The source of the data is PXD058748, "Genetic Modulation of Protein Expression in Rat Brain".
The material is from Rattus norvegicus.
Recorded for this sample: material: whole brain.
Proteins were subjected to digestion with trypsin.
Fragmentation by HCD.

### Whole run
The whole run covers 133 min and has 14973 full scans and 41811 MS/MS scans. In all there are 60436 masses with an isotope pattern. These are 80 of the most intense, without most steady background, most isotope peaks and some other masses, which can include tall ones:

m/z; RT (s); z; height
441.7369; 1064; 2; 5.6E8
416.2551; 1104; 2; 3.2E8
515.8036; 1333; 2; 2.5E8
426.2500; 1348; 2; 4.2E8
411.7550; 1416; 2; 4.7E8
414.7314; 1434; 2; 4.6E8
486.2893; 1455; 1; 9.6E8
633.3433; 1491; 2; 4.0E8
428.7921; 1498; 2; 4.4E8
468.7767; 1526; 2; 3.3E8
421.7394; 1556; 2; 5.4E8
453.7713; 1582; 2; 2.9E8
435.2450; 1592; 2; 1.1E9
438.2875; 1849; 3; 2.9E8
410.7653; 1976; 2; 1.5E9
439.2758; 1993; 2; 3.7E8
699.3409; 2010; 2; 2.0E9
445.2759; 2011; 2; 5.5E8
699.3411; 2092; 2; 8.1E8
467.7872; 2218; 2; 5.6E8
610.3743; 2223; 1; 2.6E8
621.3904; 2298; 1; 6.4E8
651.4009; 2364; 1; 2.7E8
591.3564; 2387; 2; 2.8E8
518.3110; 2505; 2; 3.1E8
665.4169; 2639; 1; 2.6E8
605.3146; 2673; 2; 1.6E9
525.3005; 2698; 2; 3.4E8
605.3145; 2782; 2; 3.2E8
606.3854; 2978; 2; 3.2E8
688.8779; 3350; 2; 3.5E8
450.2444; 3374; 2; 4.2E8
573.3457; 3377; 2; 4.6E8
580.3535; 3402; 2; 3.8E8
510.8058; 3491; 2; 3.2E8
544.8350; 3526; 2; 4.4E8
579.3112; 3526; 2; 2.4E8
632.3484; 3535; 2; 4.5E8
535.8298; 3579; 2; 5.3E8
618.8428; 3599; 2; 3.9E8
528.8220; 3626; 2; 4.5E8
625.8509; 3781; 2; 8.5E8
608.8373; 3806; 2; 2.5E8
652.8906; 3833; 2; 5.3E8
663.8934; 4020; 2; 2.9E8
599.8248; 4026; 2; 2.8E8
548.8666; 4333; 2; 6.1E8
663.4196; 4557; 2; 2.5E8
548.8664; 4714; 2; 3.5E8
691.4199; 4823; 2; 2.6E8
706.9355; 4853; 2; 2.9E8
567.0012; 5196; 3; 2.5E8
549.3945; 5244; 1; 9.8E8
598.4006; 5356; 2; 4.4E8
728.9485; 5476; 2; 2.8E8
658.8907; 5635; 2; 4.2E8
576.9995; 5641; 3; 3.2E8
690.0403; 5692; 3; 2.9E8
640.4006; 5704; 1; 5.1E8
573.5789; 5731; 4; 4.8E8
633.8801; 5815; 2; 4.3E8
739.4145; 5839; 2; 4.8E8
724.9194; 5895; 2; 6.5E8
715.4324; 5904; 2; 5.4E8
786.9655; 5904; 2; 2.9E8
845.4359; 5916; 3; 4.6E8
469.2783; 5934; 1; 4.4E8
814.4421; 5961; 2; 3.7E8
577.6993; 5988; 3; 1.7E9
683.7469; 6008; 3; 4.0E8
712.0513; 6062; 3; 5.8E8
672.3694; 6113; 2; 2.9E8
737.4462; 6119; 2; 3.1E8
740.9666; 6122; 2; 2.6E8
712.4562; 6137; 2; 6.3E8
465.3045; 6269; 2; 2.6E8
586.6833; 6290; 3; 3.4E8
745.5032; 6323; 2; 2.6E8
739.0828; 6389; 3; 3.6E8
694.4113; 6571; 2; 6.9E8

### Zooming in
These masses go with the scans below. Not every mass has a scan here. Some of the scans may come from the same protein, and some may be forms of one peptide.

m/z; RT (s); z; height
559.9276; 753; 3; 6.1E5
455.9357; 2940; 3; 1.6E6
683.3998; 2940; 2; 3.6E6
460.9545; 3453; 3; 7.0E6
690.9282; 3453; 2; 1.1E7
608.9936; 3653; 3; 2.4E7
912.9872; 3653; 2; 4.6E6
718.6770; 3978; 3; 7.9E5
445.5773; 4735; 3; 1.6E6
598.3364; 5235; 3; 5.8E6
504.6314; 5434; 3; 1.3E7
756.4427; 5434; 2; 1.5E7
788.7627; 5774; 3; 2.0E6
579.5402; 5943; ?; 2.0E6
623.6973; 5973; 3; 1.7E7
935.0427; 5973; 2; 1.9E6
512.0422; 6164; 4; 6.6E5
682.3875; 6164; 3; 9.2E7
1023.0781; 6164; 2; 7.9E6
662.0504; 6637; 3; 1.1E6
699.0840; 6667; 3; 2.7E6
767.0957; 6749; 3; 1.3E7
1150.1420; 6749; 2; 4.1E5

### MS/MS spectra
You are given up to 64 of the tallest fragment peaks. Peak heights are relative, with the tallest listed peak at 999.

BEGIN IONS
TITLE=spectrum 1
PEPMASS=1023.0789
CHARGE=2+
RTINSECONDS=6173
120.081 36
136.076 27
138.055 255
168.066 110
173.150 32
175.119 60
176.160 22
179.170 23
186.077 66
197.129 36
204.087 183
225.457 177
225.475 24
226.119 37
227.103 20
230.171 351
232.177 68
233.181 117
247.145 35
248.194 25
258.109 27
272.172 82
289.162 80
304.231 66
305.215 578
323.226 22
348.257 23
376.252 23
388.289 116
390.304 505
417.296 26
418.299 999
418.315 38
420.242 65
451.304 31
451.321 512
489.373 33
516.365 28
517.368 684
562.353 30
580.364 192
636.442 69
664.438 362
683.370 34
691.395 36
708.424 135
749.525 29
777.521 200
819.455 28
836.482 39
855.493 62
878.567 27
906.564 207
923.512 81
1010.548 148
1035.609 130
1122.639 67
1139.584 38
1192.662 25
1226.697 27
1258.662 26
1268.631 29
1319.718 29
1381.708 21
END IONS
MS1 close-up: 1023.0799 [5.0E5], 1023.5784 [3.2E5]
Possible peptides:
1. [+304.2071]-IVFLEESSQQEK[+304.2071] [99%]
Assigned peaks: 120.081 = immonium F, 247.145 = int. VF, 258.109 = int. QE, 305.215 = whole tag, 390.304 = a1, 418.299 = b1, 451.321 = y1, 489.373 = a2, 517.368 = b2, 562.353 = y2-H2O, 580.364 = y2, 636.442 = a3, 664.438 = b3, 691.395 = y3-NH3, 708.424 = y3, 749.525 = a4, 777.521 = b4, 819.455 = y4-NH3, 836.482 = y4, 878.567 = a5, 906.564 = b5, 923.512 = y5, 1010.548 = y6, 1035.609 = b6, 1122.639 = b7, 1139.584 = y7, 1268.631 = y8, 1319.718 = b9-H2O, 1381.708 = y9

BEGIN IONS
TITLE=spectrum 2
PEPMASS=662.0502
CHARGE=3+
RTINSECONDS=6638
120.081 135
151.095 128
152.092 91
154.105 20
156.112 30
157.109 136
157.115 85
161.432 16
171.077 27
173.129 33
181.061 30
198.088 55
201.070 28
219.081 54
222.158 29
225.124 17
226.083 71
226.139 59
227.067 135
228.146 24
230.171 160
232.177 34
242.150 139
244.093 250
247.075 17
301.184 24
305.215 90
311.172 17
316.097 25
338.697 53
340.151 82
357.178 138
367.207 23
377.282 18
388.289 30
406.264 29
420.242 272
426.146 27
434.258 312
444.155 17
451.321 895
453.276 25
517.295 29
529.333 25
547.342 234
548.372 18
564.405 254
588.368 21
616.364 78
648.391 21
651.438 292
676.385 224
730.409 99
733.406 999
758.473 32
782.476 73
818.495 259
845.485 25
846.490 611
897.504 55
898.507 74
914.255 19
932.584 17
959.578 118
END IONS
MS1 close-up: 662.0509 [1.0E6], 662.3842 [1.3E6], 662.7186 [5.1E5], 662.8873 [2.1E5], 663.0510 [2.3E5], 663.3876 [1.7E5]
Possible peptides:
1. [+304.2071]-ELEGLLQDMSIK[+304.2071] [99%]
Assigned peaks: 201.070 = int. MS-H2O, 219.081 = int. MS, 242.150 = int. LQ, 244.093 = int. QD, 247.075 = int. DM, 305.215 = whole tag, 357.178 = int. LQD, 406.264 = a1, 434.258 = b1, 451.321 = y1, 529.333 = b2-H2O, 547.342 = b2, 564.405 = y2, 648.391 = a3, 651.438 = y3, 676.385 = b3, 733.406 = b4, 782.476 = y4, 818.495 = a5, 846.490 = b5, 897.504 = y5, 959.578 = b6

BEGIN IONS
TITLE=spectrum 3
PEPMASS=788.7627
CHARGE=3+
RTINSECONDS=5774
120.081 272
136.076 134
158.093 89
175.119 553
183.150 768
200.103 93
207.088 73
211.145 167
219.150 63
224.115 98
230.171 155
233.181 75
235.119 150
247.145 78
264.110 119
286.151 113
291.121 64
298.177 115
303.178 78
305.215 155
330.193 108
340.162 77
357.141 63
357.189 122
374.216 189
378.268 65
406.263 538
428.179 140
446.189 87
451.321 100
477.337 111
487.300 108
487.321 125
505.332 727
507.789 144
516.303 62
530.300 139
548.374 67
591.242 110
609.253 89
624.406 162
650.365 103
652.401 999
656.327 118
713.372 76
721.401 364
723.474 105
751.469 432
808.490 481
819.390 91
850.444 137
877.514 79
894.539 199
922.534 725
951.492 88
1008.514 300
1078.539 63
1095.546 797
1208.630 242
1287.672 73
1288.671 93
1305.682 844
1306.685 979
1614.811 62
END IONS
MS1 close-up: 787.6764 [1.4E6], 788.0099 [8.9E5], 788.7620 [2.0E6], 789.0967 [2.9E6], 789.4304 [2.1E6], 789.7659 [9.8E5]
Possible peptides:
1. [+304.2071]-TVFVGNHPISGTEAYIAQR [99%]
Assigned peaks: 120.081 = immonium F, 136.076 = immonium Y, 158.093 = y1-NH3, 175.119 = y1, 183.150 = int. PI-CO, 200.103 = int. AQ, 211.145 = int. PI, 219.150 = int. VF-CO, 235.119 = int. HP, 247.145 = int. VF, 286.151 = y2-NH3, 298.177 = int. PIS, 303.178 = y2, 305.215 = whole tag, 357.189 = y3-NH3, 374.216 = y3, 378.268 = a1, 406.263 = b1, 477.337 = a2, 487.300 = y4, 487.321 = b2-H2O, 505.332 = b2, 530.300 = b7²⁺, 624.406 = a3, 650.365 = y5, 652.401 = b3, 721.401 = y6, 723.474 = a4, 751.469 = b4, 808.490 = b5, 850.444 = y7, 894.539 = a6, 922.534 = b6, 951.492 = y8, 1008.514 = y9, 1095.546 = y10, 1208.630 = y11, 1287.672 = y12-H2O, 1288.671 = y12-H2O+i, 1305.682 = y12, 1306.685 = y12+i

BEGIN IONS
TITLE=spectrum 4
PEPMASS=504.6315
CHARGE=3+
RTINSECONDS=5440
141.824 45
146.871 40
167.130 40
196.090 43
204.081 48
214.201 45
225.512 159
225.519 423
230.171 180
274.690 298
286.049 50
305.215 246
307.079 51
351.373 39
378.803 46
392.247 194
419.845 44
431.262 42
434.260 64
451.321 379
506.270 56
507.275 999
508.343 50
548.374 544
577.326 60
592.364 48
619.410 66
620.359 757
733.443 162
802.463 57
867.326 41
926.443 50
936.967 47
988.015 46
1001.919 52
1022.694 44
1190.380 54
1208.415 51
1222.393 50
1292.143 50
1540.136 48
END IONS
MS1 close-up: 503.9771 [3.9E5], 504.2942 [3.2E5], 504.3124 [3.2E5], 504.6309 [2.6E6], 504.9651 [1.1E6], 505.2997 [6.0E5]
Possible peptides:
1. [+304.2071]-SDLIC[+57.0215]APK[+304.2071] [99%]
Assigned peaks: 274.690 = y2²⁺, 305.215 = whole tag, 392.247 = b1, 451.321 = y1, 507.275 = b2, 548.374 = y2, 592.364 = a3, 619.410 = y3, 620.359 = b3, 733.443 = b4

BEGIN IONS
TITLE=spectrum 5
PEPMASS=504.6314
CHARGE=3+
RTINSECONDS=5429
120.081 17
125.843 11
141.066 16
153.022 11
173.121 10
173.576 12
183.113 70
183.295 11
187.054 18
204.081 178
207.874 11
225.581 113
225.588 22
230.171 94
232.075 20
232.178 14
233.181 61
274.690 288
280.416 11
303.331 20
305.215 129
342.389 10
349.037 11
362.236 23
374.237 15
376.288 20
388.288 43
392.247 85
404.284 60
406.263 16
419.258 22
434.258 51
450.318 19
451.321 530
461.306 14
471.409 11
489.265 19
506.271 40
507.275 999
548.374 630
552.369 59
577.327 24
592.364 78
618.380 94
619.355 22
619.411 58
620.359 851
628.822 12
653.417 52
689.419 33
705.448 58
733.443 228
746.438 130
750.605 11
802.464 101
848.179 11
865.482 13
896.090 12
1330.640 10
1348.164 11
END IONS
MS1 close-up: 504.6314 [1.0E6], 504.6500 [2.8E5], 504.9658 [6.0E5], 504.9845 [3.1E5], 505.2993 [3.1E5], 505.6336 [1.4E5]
Same precursor as scan 4 and at about the same time. Recurring here: scan 4's b1, b2, b3, b4, y1, y2, y2²⁺ and y3.
Possible peptides:
1. [+304.2071]-SDLIC[+57.0215]APK[+304.2071] [99%]
Assigned peaks: 204.081 = int. C[+57.0215]A-CO, 232.075 = int. C[+57.0215]A, 274.690 = y2²⁺, 305.215 = whole tag, 392.247 = b1, 451.321 = y1, 489.265 = b2-H2O, 507.275 = b2, 548.374 = y2, 592.364 = a3, 619.411 = y3, 620.359 = b3, 705.448 = a4, 733.443 = b4

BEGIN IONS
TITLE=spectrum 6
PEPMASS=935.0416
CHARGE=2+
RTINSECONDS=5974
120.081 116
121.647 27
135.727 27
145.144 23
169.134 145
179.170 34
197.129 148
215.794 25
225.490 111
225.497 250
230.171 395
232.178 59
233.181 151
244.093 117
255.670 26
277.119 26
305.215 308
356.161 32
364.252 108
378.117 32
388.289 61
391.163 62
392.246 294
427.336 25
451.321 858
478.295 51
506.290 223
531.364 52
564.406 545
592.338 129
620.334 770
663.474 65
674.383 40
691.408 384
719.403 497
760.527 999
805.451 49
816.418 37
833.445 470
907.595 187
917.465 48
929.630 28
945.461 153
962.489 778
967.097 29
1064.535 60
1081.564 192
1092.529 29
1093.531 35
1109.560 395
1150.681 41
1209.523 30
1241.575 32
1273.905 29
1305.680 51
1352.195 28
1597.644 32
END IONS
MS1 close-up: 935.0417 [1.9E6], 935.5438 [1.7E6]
Possible peptides:
1. [+304.2071]-SNNVNEFPVLK[+304.2071] [99%]
Assigned peaks: 120.081 = immonium F, 169.134 = int. PV-CO, 197.129 = int. PV, 244.093 = int. NE, 277.119 = int. EF, 305.215 = whole tag, 364.252 = a1, 391.163 = int. NEF, 392.246 = b1, 451.321 = y1, 478.295 = a2, 506.290 = b2, 564.406 = y2, 592.338 = a3, 620.334 = b3, 663.474 = y3, 691.408 = a4, 719.403 = b4, 760.527 = y4, 805.451 = a5, 816.418 = b5-NH3, 833.445 = b5, 907.595 = y5, 945.461 = b6-NH3, 962.489 = b6, 1081.564 = a7, 1092.529 = b7-NH3, 1093.531 = b7-NH3+i, 1109.560 = b7, 1150.681 = y7, 1305.680 = b9

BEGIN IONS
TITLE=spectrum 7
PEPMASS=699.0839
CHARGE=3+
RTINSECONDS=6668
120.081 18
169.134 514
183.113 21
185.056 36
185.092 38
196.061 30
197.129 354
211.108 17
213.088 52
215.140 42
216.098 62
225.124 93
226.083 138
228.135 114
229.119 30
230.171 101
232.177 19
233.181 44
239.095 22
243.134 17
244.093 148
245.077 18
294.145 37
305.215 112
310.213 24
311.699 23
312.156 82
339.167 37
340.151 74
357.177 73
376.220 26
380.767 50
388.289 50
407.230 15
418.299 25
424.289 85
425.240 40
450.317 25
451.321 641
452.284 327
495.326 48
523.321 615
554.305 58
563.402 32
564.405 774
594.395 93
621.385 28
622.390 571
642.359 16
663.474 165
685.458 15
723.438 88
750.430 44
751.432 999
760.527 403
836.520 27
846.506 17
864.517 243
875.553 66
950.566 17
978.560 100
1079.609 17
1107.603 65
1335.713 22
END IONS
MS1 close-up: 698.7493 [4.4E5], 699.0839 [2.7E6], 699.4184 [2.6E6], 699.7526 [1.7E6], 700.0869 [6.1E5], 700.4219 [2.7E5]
Possible peptides:
1. [+304.2071]-FAVELNELDPVLK[+304.2071] [99%]
Assigned peaks: 120.081 = immonium F, 169.134 = int. PV-CO, 185.092 = int. DP-CO, 197.129 = int. PV, 211.108 = int. VE-H2O, 213.088 = int. DP, 215.140 = int. EL-CO, 216.098 = int. NE-CO, 225.124 = int. EL-H2O, 226.083 = int. NE-H2O, 228.135 = int. LN, 229.119 = int. VE, 243.134 = int. EL, 244.093 = int. NE, 305.215 = whole tag, 310.213 = int. PVL, 312.156 = int. DPV, 339.167 = int. ELN-H2O, 357.177 = int. ELN, 380.767 = y4²⁺, 424.289 = a1, 425.240 = int. LDPV, 451.321 = y1, 452.284 = b1, 495.326 = a2, 523.321 = b2, 564.405 = y2, 594.395 = a3, 622.390 = b3, 663.474 = y3, 723.438 = a4, 751.432 = b4, 760.527 = y4, 836.520 = a5, 846.506 = b5-H2O, 864.517 = b5, 875.553 = y5, 950.566 = a6, 978.560 = b6, 1079.609 = a7, 1107.603 = b7, 1335.713 = b9

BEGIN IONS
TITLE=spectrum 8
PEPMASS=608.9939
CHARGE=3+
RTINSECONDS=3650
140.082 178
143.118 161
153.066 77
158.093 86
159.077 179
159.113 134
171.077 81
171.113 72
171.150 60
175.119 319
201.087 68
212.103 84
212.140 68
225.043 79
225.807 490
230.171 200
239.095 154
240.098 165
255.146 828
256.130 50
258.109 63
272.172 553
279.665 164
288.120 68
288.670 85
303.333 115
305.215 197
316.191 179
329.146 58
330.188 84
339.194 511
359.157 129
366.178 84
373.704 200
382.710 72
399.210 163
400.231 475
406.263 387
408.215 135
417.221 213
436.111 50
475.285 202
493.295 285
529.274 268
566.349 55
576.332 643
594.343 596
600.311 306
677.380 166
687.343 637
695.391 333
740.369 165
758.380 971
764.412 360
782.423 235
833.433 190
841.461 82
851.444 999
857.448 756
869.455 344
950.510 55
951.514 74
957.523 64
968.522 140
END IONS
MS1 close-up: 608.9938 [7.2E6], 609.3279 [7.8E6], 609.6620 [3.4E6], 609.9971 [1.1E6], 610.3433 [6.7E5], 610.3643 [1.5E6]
Possible peptides:
1. [+304.2071]-TSTTSSVVASAEQPR [99%]
Assigned peaks: 143.118 = int. VA-CO, 158.093 = y1-NH3, 159.077 = int. AS, 171.113 = int. VA, 175.119 = y1, 201.087 = int. AE, 240.098 = int. EQ-H2O, 255.146 = y2-NH3, 258.109 = int. EQ, 272.172 = y2, 288.120 = int. SAE, 305.215 = whole tag, 329.146 = int. AEQ, 359.157 = int. ASAE, 400.231 = y3, 406.263 = b1, 475.285 = b2-H2O, 493.295 = b2, 529.274 = y4, 566.349 = a3, 576.332 = b3-H2O, 594.343 = b3, 600.311 = y5, 677.380 = b4-H2O, 687.343 = y6, 695.391 = b4, 740.369 = y7-H2O, 758.380 = y7, 764.412 = b5-H2O, 782.423 = b5, 841.461 = a6, 851.444 = b6-H2O, 857.448 = y8, 869.455 = b6, 950.510 = b7-H2O, 968.522 = b7

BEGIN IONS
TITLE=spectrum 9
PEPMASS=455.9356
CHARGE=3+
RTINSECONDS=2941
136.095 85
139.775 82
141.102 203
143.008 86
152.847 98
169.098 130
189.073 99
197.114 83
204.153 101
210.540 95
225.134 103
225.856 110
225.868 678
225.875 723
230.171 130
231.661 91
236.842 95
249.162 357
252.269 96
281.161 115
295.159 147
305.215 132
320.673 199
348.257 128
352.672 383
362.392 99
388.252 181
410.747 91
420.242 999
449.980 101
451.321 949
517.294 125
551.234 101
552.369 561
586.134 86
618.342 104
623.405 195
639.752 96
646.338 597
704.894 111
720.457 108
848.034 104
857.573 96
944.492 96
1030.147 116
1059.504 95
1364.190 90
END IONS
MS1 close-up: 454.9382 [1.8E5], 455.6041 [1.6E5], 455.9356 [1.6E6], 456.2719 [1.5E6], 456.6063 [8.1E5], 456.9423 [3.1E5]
Possible peptides:
1. [+304.2071]-DPEPATK[+304.2071] [99%]
Assigned peaks: 305.215 = whole tag, 420.242 = b1, 451.321 = y1, 517.294 = b2, 552.369 = y2, 618.342 = a3, 623.405 = y3, 646.338 = b3, 720.457 = y4

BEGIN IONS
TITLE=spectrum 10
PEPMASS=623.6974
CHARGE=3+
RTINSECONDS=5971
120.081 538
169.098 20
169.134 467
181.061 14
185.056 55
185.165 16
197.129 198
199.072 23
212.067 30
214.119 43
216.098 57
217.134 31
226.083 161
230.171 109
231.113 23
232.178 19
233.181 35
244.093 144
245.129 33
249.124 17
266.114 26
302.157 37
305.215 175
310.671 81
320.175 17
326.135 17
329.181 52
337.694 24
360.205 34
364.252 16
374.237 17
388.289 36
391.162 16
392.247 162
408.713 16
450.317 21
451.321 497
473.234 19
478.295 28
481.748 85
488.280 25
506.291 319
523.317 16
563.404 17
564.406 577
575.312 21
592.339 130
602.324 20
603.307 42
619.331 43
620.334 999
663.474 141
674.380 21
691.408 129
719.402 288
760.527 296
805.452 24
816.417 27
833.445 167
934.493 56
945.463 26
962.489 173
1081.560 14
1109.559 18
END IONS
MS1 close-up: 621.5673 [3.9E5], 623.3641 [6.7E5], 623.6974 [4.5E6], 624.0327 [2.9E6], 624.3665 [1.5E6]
Same neutral mass as scan 6, in a different charge state and at about the same time. Recurring here: that scan's b4, b5, b6, b7, y1, y2, y3 and y4.
Possible peptides:
1. [+304.2071]-SNNVNEFPVLK[+304.2071] [99%]
Assigned peaks: 120.081 = immonium F, 169.134 = int. PV-CO, 197.129 = int. PV, 214.119 = int. NV, 216.098 = int. NE-CO, 217.134 = int. FP-CO, 226.083 = int. NE-H2O, 244.093 = int. NE, 245.129 = int. FP, 305.215 = whole tag, 364.252 = a1, 391.162 = int. NEF, 392.247 = b1, 451.321 = y1, 478.295 = a2, 488.280 = b2-H2O, 506.291 = b2, 564.406 = y2, 592.339 = a3, 602.324 = b3-H2O, 603.307 = b3-NH3, 620.334 = b3, 663.474 = y3, 691.408 = a4, 719.402 = b4, 760.527 = y4, 805.452 = a5, 816.417 = b5-NH3, 833.445 = b5, 934.493 = a6, 945.463 = b6-NH3, 962.489 = b6, 1081.560 = a7, 1109.559 = b7

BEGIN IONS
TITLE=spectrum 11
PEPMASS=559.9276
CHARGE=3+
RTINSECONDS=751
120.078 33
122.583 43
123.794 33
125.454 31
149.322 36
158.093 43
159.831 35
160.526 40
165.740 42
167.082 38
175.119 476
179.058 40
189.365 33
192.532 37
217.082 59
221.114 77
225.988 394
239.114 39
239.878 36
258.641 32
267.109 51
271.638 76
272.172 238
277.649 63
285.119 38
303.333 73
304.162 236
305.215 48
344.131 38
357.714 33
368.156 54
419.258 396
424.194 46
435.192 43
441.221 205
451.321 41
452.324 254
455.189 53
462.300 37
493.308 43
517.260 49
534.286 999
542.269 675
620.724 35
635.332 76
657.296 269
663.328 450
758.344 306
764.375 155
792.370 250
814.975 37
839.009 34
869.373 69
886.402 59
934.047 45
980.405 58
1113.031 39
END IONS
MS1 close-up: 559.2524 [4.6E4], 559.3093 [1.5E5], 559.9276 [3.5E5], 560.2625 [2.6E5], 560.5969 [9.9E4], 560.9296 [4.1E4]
Possible peptides:
1. [+304.2071]-NDEEQTDTHER [99%]
Assigned peaks: 158.093 = y1-NH3, 175.119 = y1, 217.082 = int. TD, 221.114 = y3²⁺, 239.114 = int. TH, 267.109 = int. HE, 271.638 = y4²⁺, 304.162 = y2, 305.215 = whole tag, 368.156 = int. THE, 419.258 = b1, 424.194 = y3-NH3, 435.192 = y7-NH3²⁺, 441.221 = y3, 455.189 = int. TDTH, 517.260 = b2-NH3, 534.286 = b2, 542.269 = y4, 635.332 = a3, 657.296 = y5, 663.328 = b3, 758.344 = y6, 764.375 = a4, 792.370 = b4, 869.373 = y7-NH3, 886.402 = y7

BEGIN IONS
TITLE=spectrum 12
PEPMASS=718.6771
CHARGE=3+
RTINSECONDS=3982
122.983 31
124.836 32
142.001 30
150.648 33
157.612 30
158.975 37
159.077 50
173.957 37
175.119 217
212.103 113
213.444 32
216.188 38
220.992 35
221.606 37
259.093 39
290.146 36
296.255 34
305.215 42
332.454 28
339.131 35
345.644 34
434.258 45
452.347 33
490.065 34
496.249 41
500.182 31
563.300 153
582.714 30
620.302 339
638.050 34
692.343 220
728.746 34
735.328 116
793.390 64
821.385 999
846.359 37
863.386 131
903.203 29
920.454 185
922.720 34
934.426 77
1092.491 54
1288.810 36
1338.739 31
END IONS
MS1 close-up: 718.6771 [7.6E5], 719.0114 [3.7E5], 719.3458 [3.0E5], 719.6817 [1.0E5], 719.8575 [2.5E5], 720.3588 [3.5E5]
Possible peptides:
1. [+304.2071]-EEEEVAASAAQDTGATDR [99%]
Assigned peaks: 159.077 = int. AS, 175.119 = y1, 259.093 = int. EE, 290.146 = y2, 305.215 = whole tag, 434.258 = b1, 563.300 = b2, 620.302 = y6, 692.343 = b3, 735.328 = y7, 793.390 = a4, 821.385 = b4, 846.359 = y8-NH3, 863.386 = y8, 920.454 = b5, 934.426 = y9, 1092.491 = y11

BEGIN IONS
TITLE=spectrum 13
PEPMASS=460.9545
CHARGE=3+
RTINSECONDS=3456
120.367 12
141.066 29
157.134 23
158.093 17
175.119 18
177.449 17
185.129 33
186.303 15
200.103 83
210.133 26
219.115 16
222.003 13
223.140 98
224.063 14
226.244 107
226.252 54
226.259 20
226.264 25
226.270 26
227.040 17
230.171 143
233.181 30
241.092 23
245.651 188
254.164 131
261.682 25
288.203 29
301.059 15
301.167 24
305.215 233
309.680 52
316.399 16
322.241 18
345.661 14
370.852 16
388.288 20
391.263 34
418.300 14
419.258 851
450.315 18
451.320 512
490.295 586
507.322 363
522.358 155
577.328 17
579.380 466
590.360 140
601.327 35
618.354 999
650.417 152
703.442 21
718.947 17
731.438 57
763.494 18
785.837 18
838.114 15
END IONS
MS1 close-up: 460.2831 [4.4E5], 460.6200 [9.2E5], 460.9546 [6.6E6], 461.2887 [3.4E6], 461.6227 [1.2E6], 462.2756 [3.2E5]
Possible peptides:
1. [+304.2071]-NAQLAGAK[+304.2071] [99%]
Assigned peaks: 157.134 = int. LA-CO, 185.129 = int. LA, 200.103 = int. AQ, 261.682 = y2²⁺, 305.215 = whole tag, 391.263 = a1, 419.258 = b1, 451.320 = y1, 490.295 = b2, 522.358 = y2, 579.380 = y3, 590.360 = a3, 601.327 = b3-NH3, 618.354 = b3, 650.417 = y4, 703.442 = a4, 731.438 = b4, 763.494 = y5

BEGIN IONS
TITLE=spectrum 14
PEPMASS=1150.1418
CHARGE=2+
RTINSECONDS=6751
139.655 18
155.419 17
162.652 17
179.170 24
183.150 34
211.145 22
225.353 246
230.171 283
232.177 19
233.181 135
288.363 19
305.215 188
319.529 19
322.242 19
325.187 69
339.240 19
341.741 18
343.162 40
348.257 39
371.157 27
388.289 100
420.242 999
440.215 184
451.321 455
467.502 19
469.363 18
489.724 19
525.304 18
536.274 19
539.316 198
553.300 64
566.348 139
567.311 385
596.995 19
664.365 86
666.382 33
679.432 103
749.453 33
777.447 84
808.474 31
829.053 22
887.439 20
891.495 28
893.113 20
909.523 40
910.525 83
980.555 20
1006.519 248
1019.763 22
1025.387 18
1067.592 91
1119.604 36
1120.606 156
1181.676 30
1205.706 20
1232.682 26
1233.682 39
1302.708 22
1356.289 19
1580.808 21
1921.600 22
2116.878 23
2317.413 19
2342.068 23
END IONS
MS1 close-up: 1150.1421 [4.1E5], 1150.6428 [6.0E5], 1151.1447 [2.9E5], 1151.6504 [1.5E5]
Possible peptides:
1. [+304.2071]-DFPLNDLLSATELDK[+304.2071] [99%]
Assigned peaks: 183.150 = int. PL-CO, 211.145 = int. PL, 305.215 = whole tag, 325.187 = int. PLN, 343.162 = int. LND, 420.242 = b1, 440.215 = int. PLND, 451.321 = y1, 539.316 = a2, 553.300 = int. PLNDL, 566.348 = y2, 567.311 = b2, 664.365 = b3, 666.382 = int. PLNDLL, 679.432 = y3, 749.453 = a4, 777.447 = b4, 808.474 = y4, 891.495 = b5, 909.523 = y5, 980.555 = y6, 1006.519 = b6, 1067.592 = y7, 1119.604 = b7, 1232.682 = b8, 1233.682 = b8+i

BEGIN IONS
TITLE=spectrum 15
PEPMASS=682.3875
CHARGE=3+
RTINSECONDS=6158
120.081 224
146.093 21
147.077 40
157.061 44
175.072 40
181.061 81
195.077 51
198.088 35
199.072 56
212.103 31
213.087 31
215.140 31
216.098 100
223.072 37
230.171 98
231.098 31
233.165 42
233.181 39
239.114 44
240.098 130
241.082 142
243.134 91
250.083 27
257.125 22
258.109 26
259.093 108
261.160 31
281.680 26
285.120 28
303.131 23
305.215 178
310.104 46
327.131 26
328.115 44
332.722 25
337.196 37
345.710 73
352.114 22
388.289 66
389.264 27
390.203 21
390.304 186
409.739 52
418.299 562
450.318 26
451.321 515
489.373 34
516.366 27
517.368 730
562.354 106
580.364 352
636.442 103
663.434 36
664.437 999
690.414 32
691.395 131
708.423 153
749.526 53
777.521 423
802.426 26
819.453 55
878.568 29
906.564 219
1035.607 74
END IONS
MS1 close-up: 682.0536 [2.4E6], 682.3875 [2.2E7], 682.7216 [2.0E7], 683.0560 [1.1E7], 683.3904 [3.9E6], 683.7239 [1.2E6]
Same neutral mass as scan 1, in a different charge state and at about the same time. Shared peaks include that scan's b2, b3, b4, b5, b6, y1, y2 and y3.
Possible peptides:
1. [+304.2071]-IVFLEESSQQEK[+304.2071] [99%]
Assigned peaks: 120.081 = immonium F, 147.077 = int. SS-CO, 157.061 = int. SS-H2O, 175.072 = int. SS, 198.088 = int. SQ-H2O, 215.140 = int. LE-CO, 216.098 = int. SQ, 231.098 = int. EE-CO, 233.165 = int. FL-CO, 240.098 = int. QE-H2O, 241.082 = int. EE-H2O, 243.134 = int. LE, 257.125 = int. QQ, 258.109 = int. QE, 259.093 = int. EE, 261.160 = int. FL, 281.680 = y2-H2O²⁺, 285.120 = int. SSQ-H2O, 303.131 = int. SSQ, 305.215 = whole tag, 345.710 = y3-H2O²⁺, 390.203 = int. FLE, 390.304 = a1, 409.739 = y4-H2O²⁺, 418.299 = b1, 451.321 = y1, 489.373 = a2, 517.368 = b2, 562.354 = y2-H2O, 580.364 = y2, 636.442 = a3, 664.437 = b3, 690.414 = y3-H2O, 691.395 = y3-NH3, 708.423 = y3, 749.526 = a4, 777.521 = b4, 819.453 = y4-NH3, 878.568 = a5, 906.564 = b5, 1035.607 = b6

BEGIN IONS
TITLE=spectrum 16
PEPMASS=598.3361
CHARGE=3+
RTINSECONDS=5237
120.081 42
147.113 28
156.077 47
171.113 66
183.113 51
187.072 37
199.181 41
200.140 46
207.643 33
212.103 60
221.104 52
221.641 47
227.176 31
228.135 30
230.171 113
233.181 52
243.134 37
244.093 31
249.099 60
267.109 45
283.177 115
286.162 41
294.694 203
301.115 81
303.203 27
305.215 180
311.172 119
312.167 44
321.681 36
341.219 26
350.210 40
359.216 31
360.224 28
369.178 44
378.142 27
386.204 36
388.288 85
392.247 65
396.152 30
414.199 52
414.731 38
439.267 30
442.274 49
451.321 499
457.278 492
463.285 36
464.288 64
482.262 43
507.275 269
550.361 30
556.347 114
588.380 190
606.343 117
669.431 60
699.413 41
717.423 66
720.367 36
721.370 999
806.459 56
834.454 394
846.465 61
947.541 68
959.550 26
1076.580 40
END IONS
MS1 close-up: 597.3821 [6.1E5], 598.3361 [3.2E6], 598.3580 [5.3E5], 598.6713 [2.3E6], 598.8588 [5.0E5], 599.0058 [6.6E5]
Possible peptides:
1. [+304.2071]-SDVDLLEEHK[+304.2071] [99%]
Assigned peaks: 199.181 = int. LL-CO, 227.176 = int. LL, 243.134 = int. LE, 249.099 = int. EH-H2O, 267.109 = int. EH, 294.694 = y2²⁺, 305.215 = whole tag, 350.210 = y3-H2O²⁺, 359.216 = y3²⁺, 378.142 = int. EEH-H2O, 392.247 = b1, 396.152 = int. EEH, 414.731 = y4-H2O²⁺, 451.321 = y1, 507.275 = b2, 588.380 = y2, 606.343 = b3, 699.413 = y3-H2O, 717.423 = y3, 721.370 = b4, 806.459 = a5, 834.454 = b5, 846.465 = y4, 947.541 = b6, 959.550 = y5, 1076.580 = b7

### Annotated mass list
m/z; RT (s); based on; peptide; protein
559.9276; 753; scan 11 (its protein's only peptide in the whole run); [+304.2071]-NDEEQTDTHER; Znf148 (rests on one peptide)
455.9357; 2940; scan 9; [+304.2071]-DPEPATK[+304.2071]; Arfgap3
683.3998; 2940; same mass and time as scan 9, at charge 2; [+304.2071]-DPEPATK[+304.2071]; Arfgap3
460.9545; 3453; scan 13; [+304.2071]-NAQLAGAK[+304.2071]; Folh1
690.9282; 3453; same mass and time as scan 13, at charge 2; [+304.2071]-NAQLAGAK[+304.2071]; Folh1
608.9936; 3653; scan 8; [+304.2071]-TSTTSSVVASAEQPR; Ppp1r2
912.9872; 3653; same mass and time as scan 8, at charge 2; [+304.2071]-TSTTSSVVASAEQPR; Ppp1r2
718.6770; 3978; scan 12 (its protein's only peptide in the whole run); [+304.2071]-EEEEVAASAAQDTGATDR; Slitrk3 (rests on one peptide)
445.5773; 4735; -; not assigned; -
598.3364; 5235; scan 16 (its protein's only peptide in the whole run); [+304.2071]-SDVDLLEEHK[+304.2071]; Daam2 (rests on one peptide)
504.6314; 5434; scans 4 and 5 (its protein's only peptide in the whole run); [+304.2071]-SDLIC[+57.0215]APK[+304.2071]; Coro1c (rests on one peptide)
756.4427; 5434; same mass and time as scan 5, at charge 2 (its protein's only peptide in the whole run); [+304.2071]-SDLIC[+57.0215]APK[+304.2071]; Coro1c (rests on one peptide)
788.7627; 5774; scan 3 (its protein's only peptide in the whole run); [+304.2071]-TVFVGNHPISGTEAYIAQR; Atp11c (rests on one peptide)
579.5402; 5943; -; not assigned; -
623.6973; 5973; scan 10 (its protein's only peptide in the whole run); [+304.2071]-SNNVNEFPVLK[+304.2071]; Cse1l (rests on one peptide)
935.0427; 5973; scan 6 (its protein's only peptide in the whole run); [+304.2071]-SNNVNEFPVLK[+304.2071]; Cse1l (rests on one peptide)
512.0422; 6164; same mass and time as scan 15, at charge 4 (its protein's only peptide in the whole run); [+304.2071]-IVFLEESSQQEK[+304.2071]; Gda (rests on one peptide)
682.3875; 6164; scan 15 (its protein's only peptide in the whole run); [+304.2071]-IVFLEESSQQEK[+304.2071]; Gda (rests on one peptide)
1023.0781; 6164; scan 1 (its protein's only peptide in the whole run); [+304.2071]-IVFLEESSQQEK[+304.2071]; Gda (rests on one peptide)
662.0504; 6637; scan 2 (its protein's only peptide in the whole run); [+304.2071]-ELEGLLQDMSIK[+304.2071]; Mia3 (rests on one peptide)
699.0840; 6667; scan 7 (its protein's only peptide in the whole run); [+304.2071]-FAVELNELDPVLK[+304.2071]; Osbpl6 (rests on one peptide)
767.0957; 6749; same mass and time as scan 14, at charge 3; [+304.2071]-DFPLNDLLSATELDK[+304.2071]; Dync1h1
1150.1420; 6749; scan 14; [+304.2071]-DFPLNDLLSATELDK[+304.2071]; Dync1h1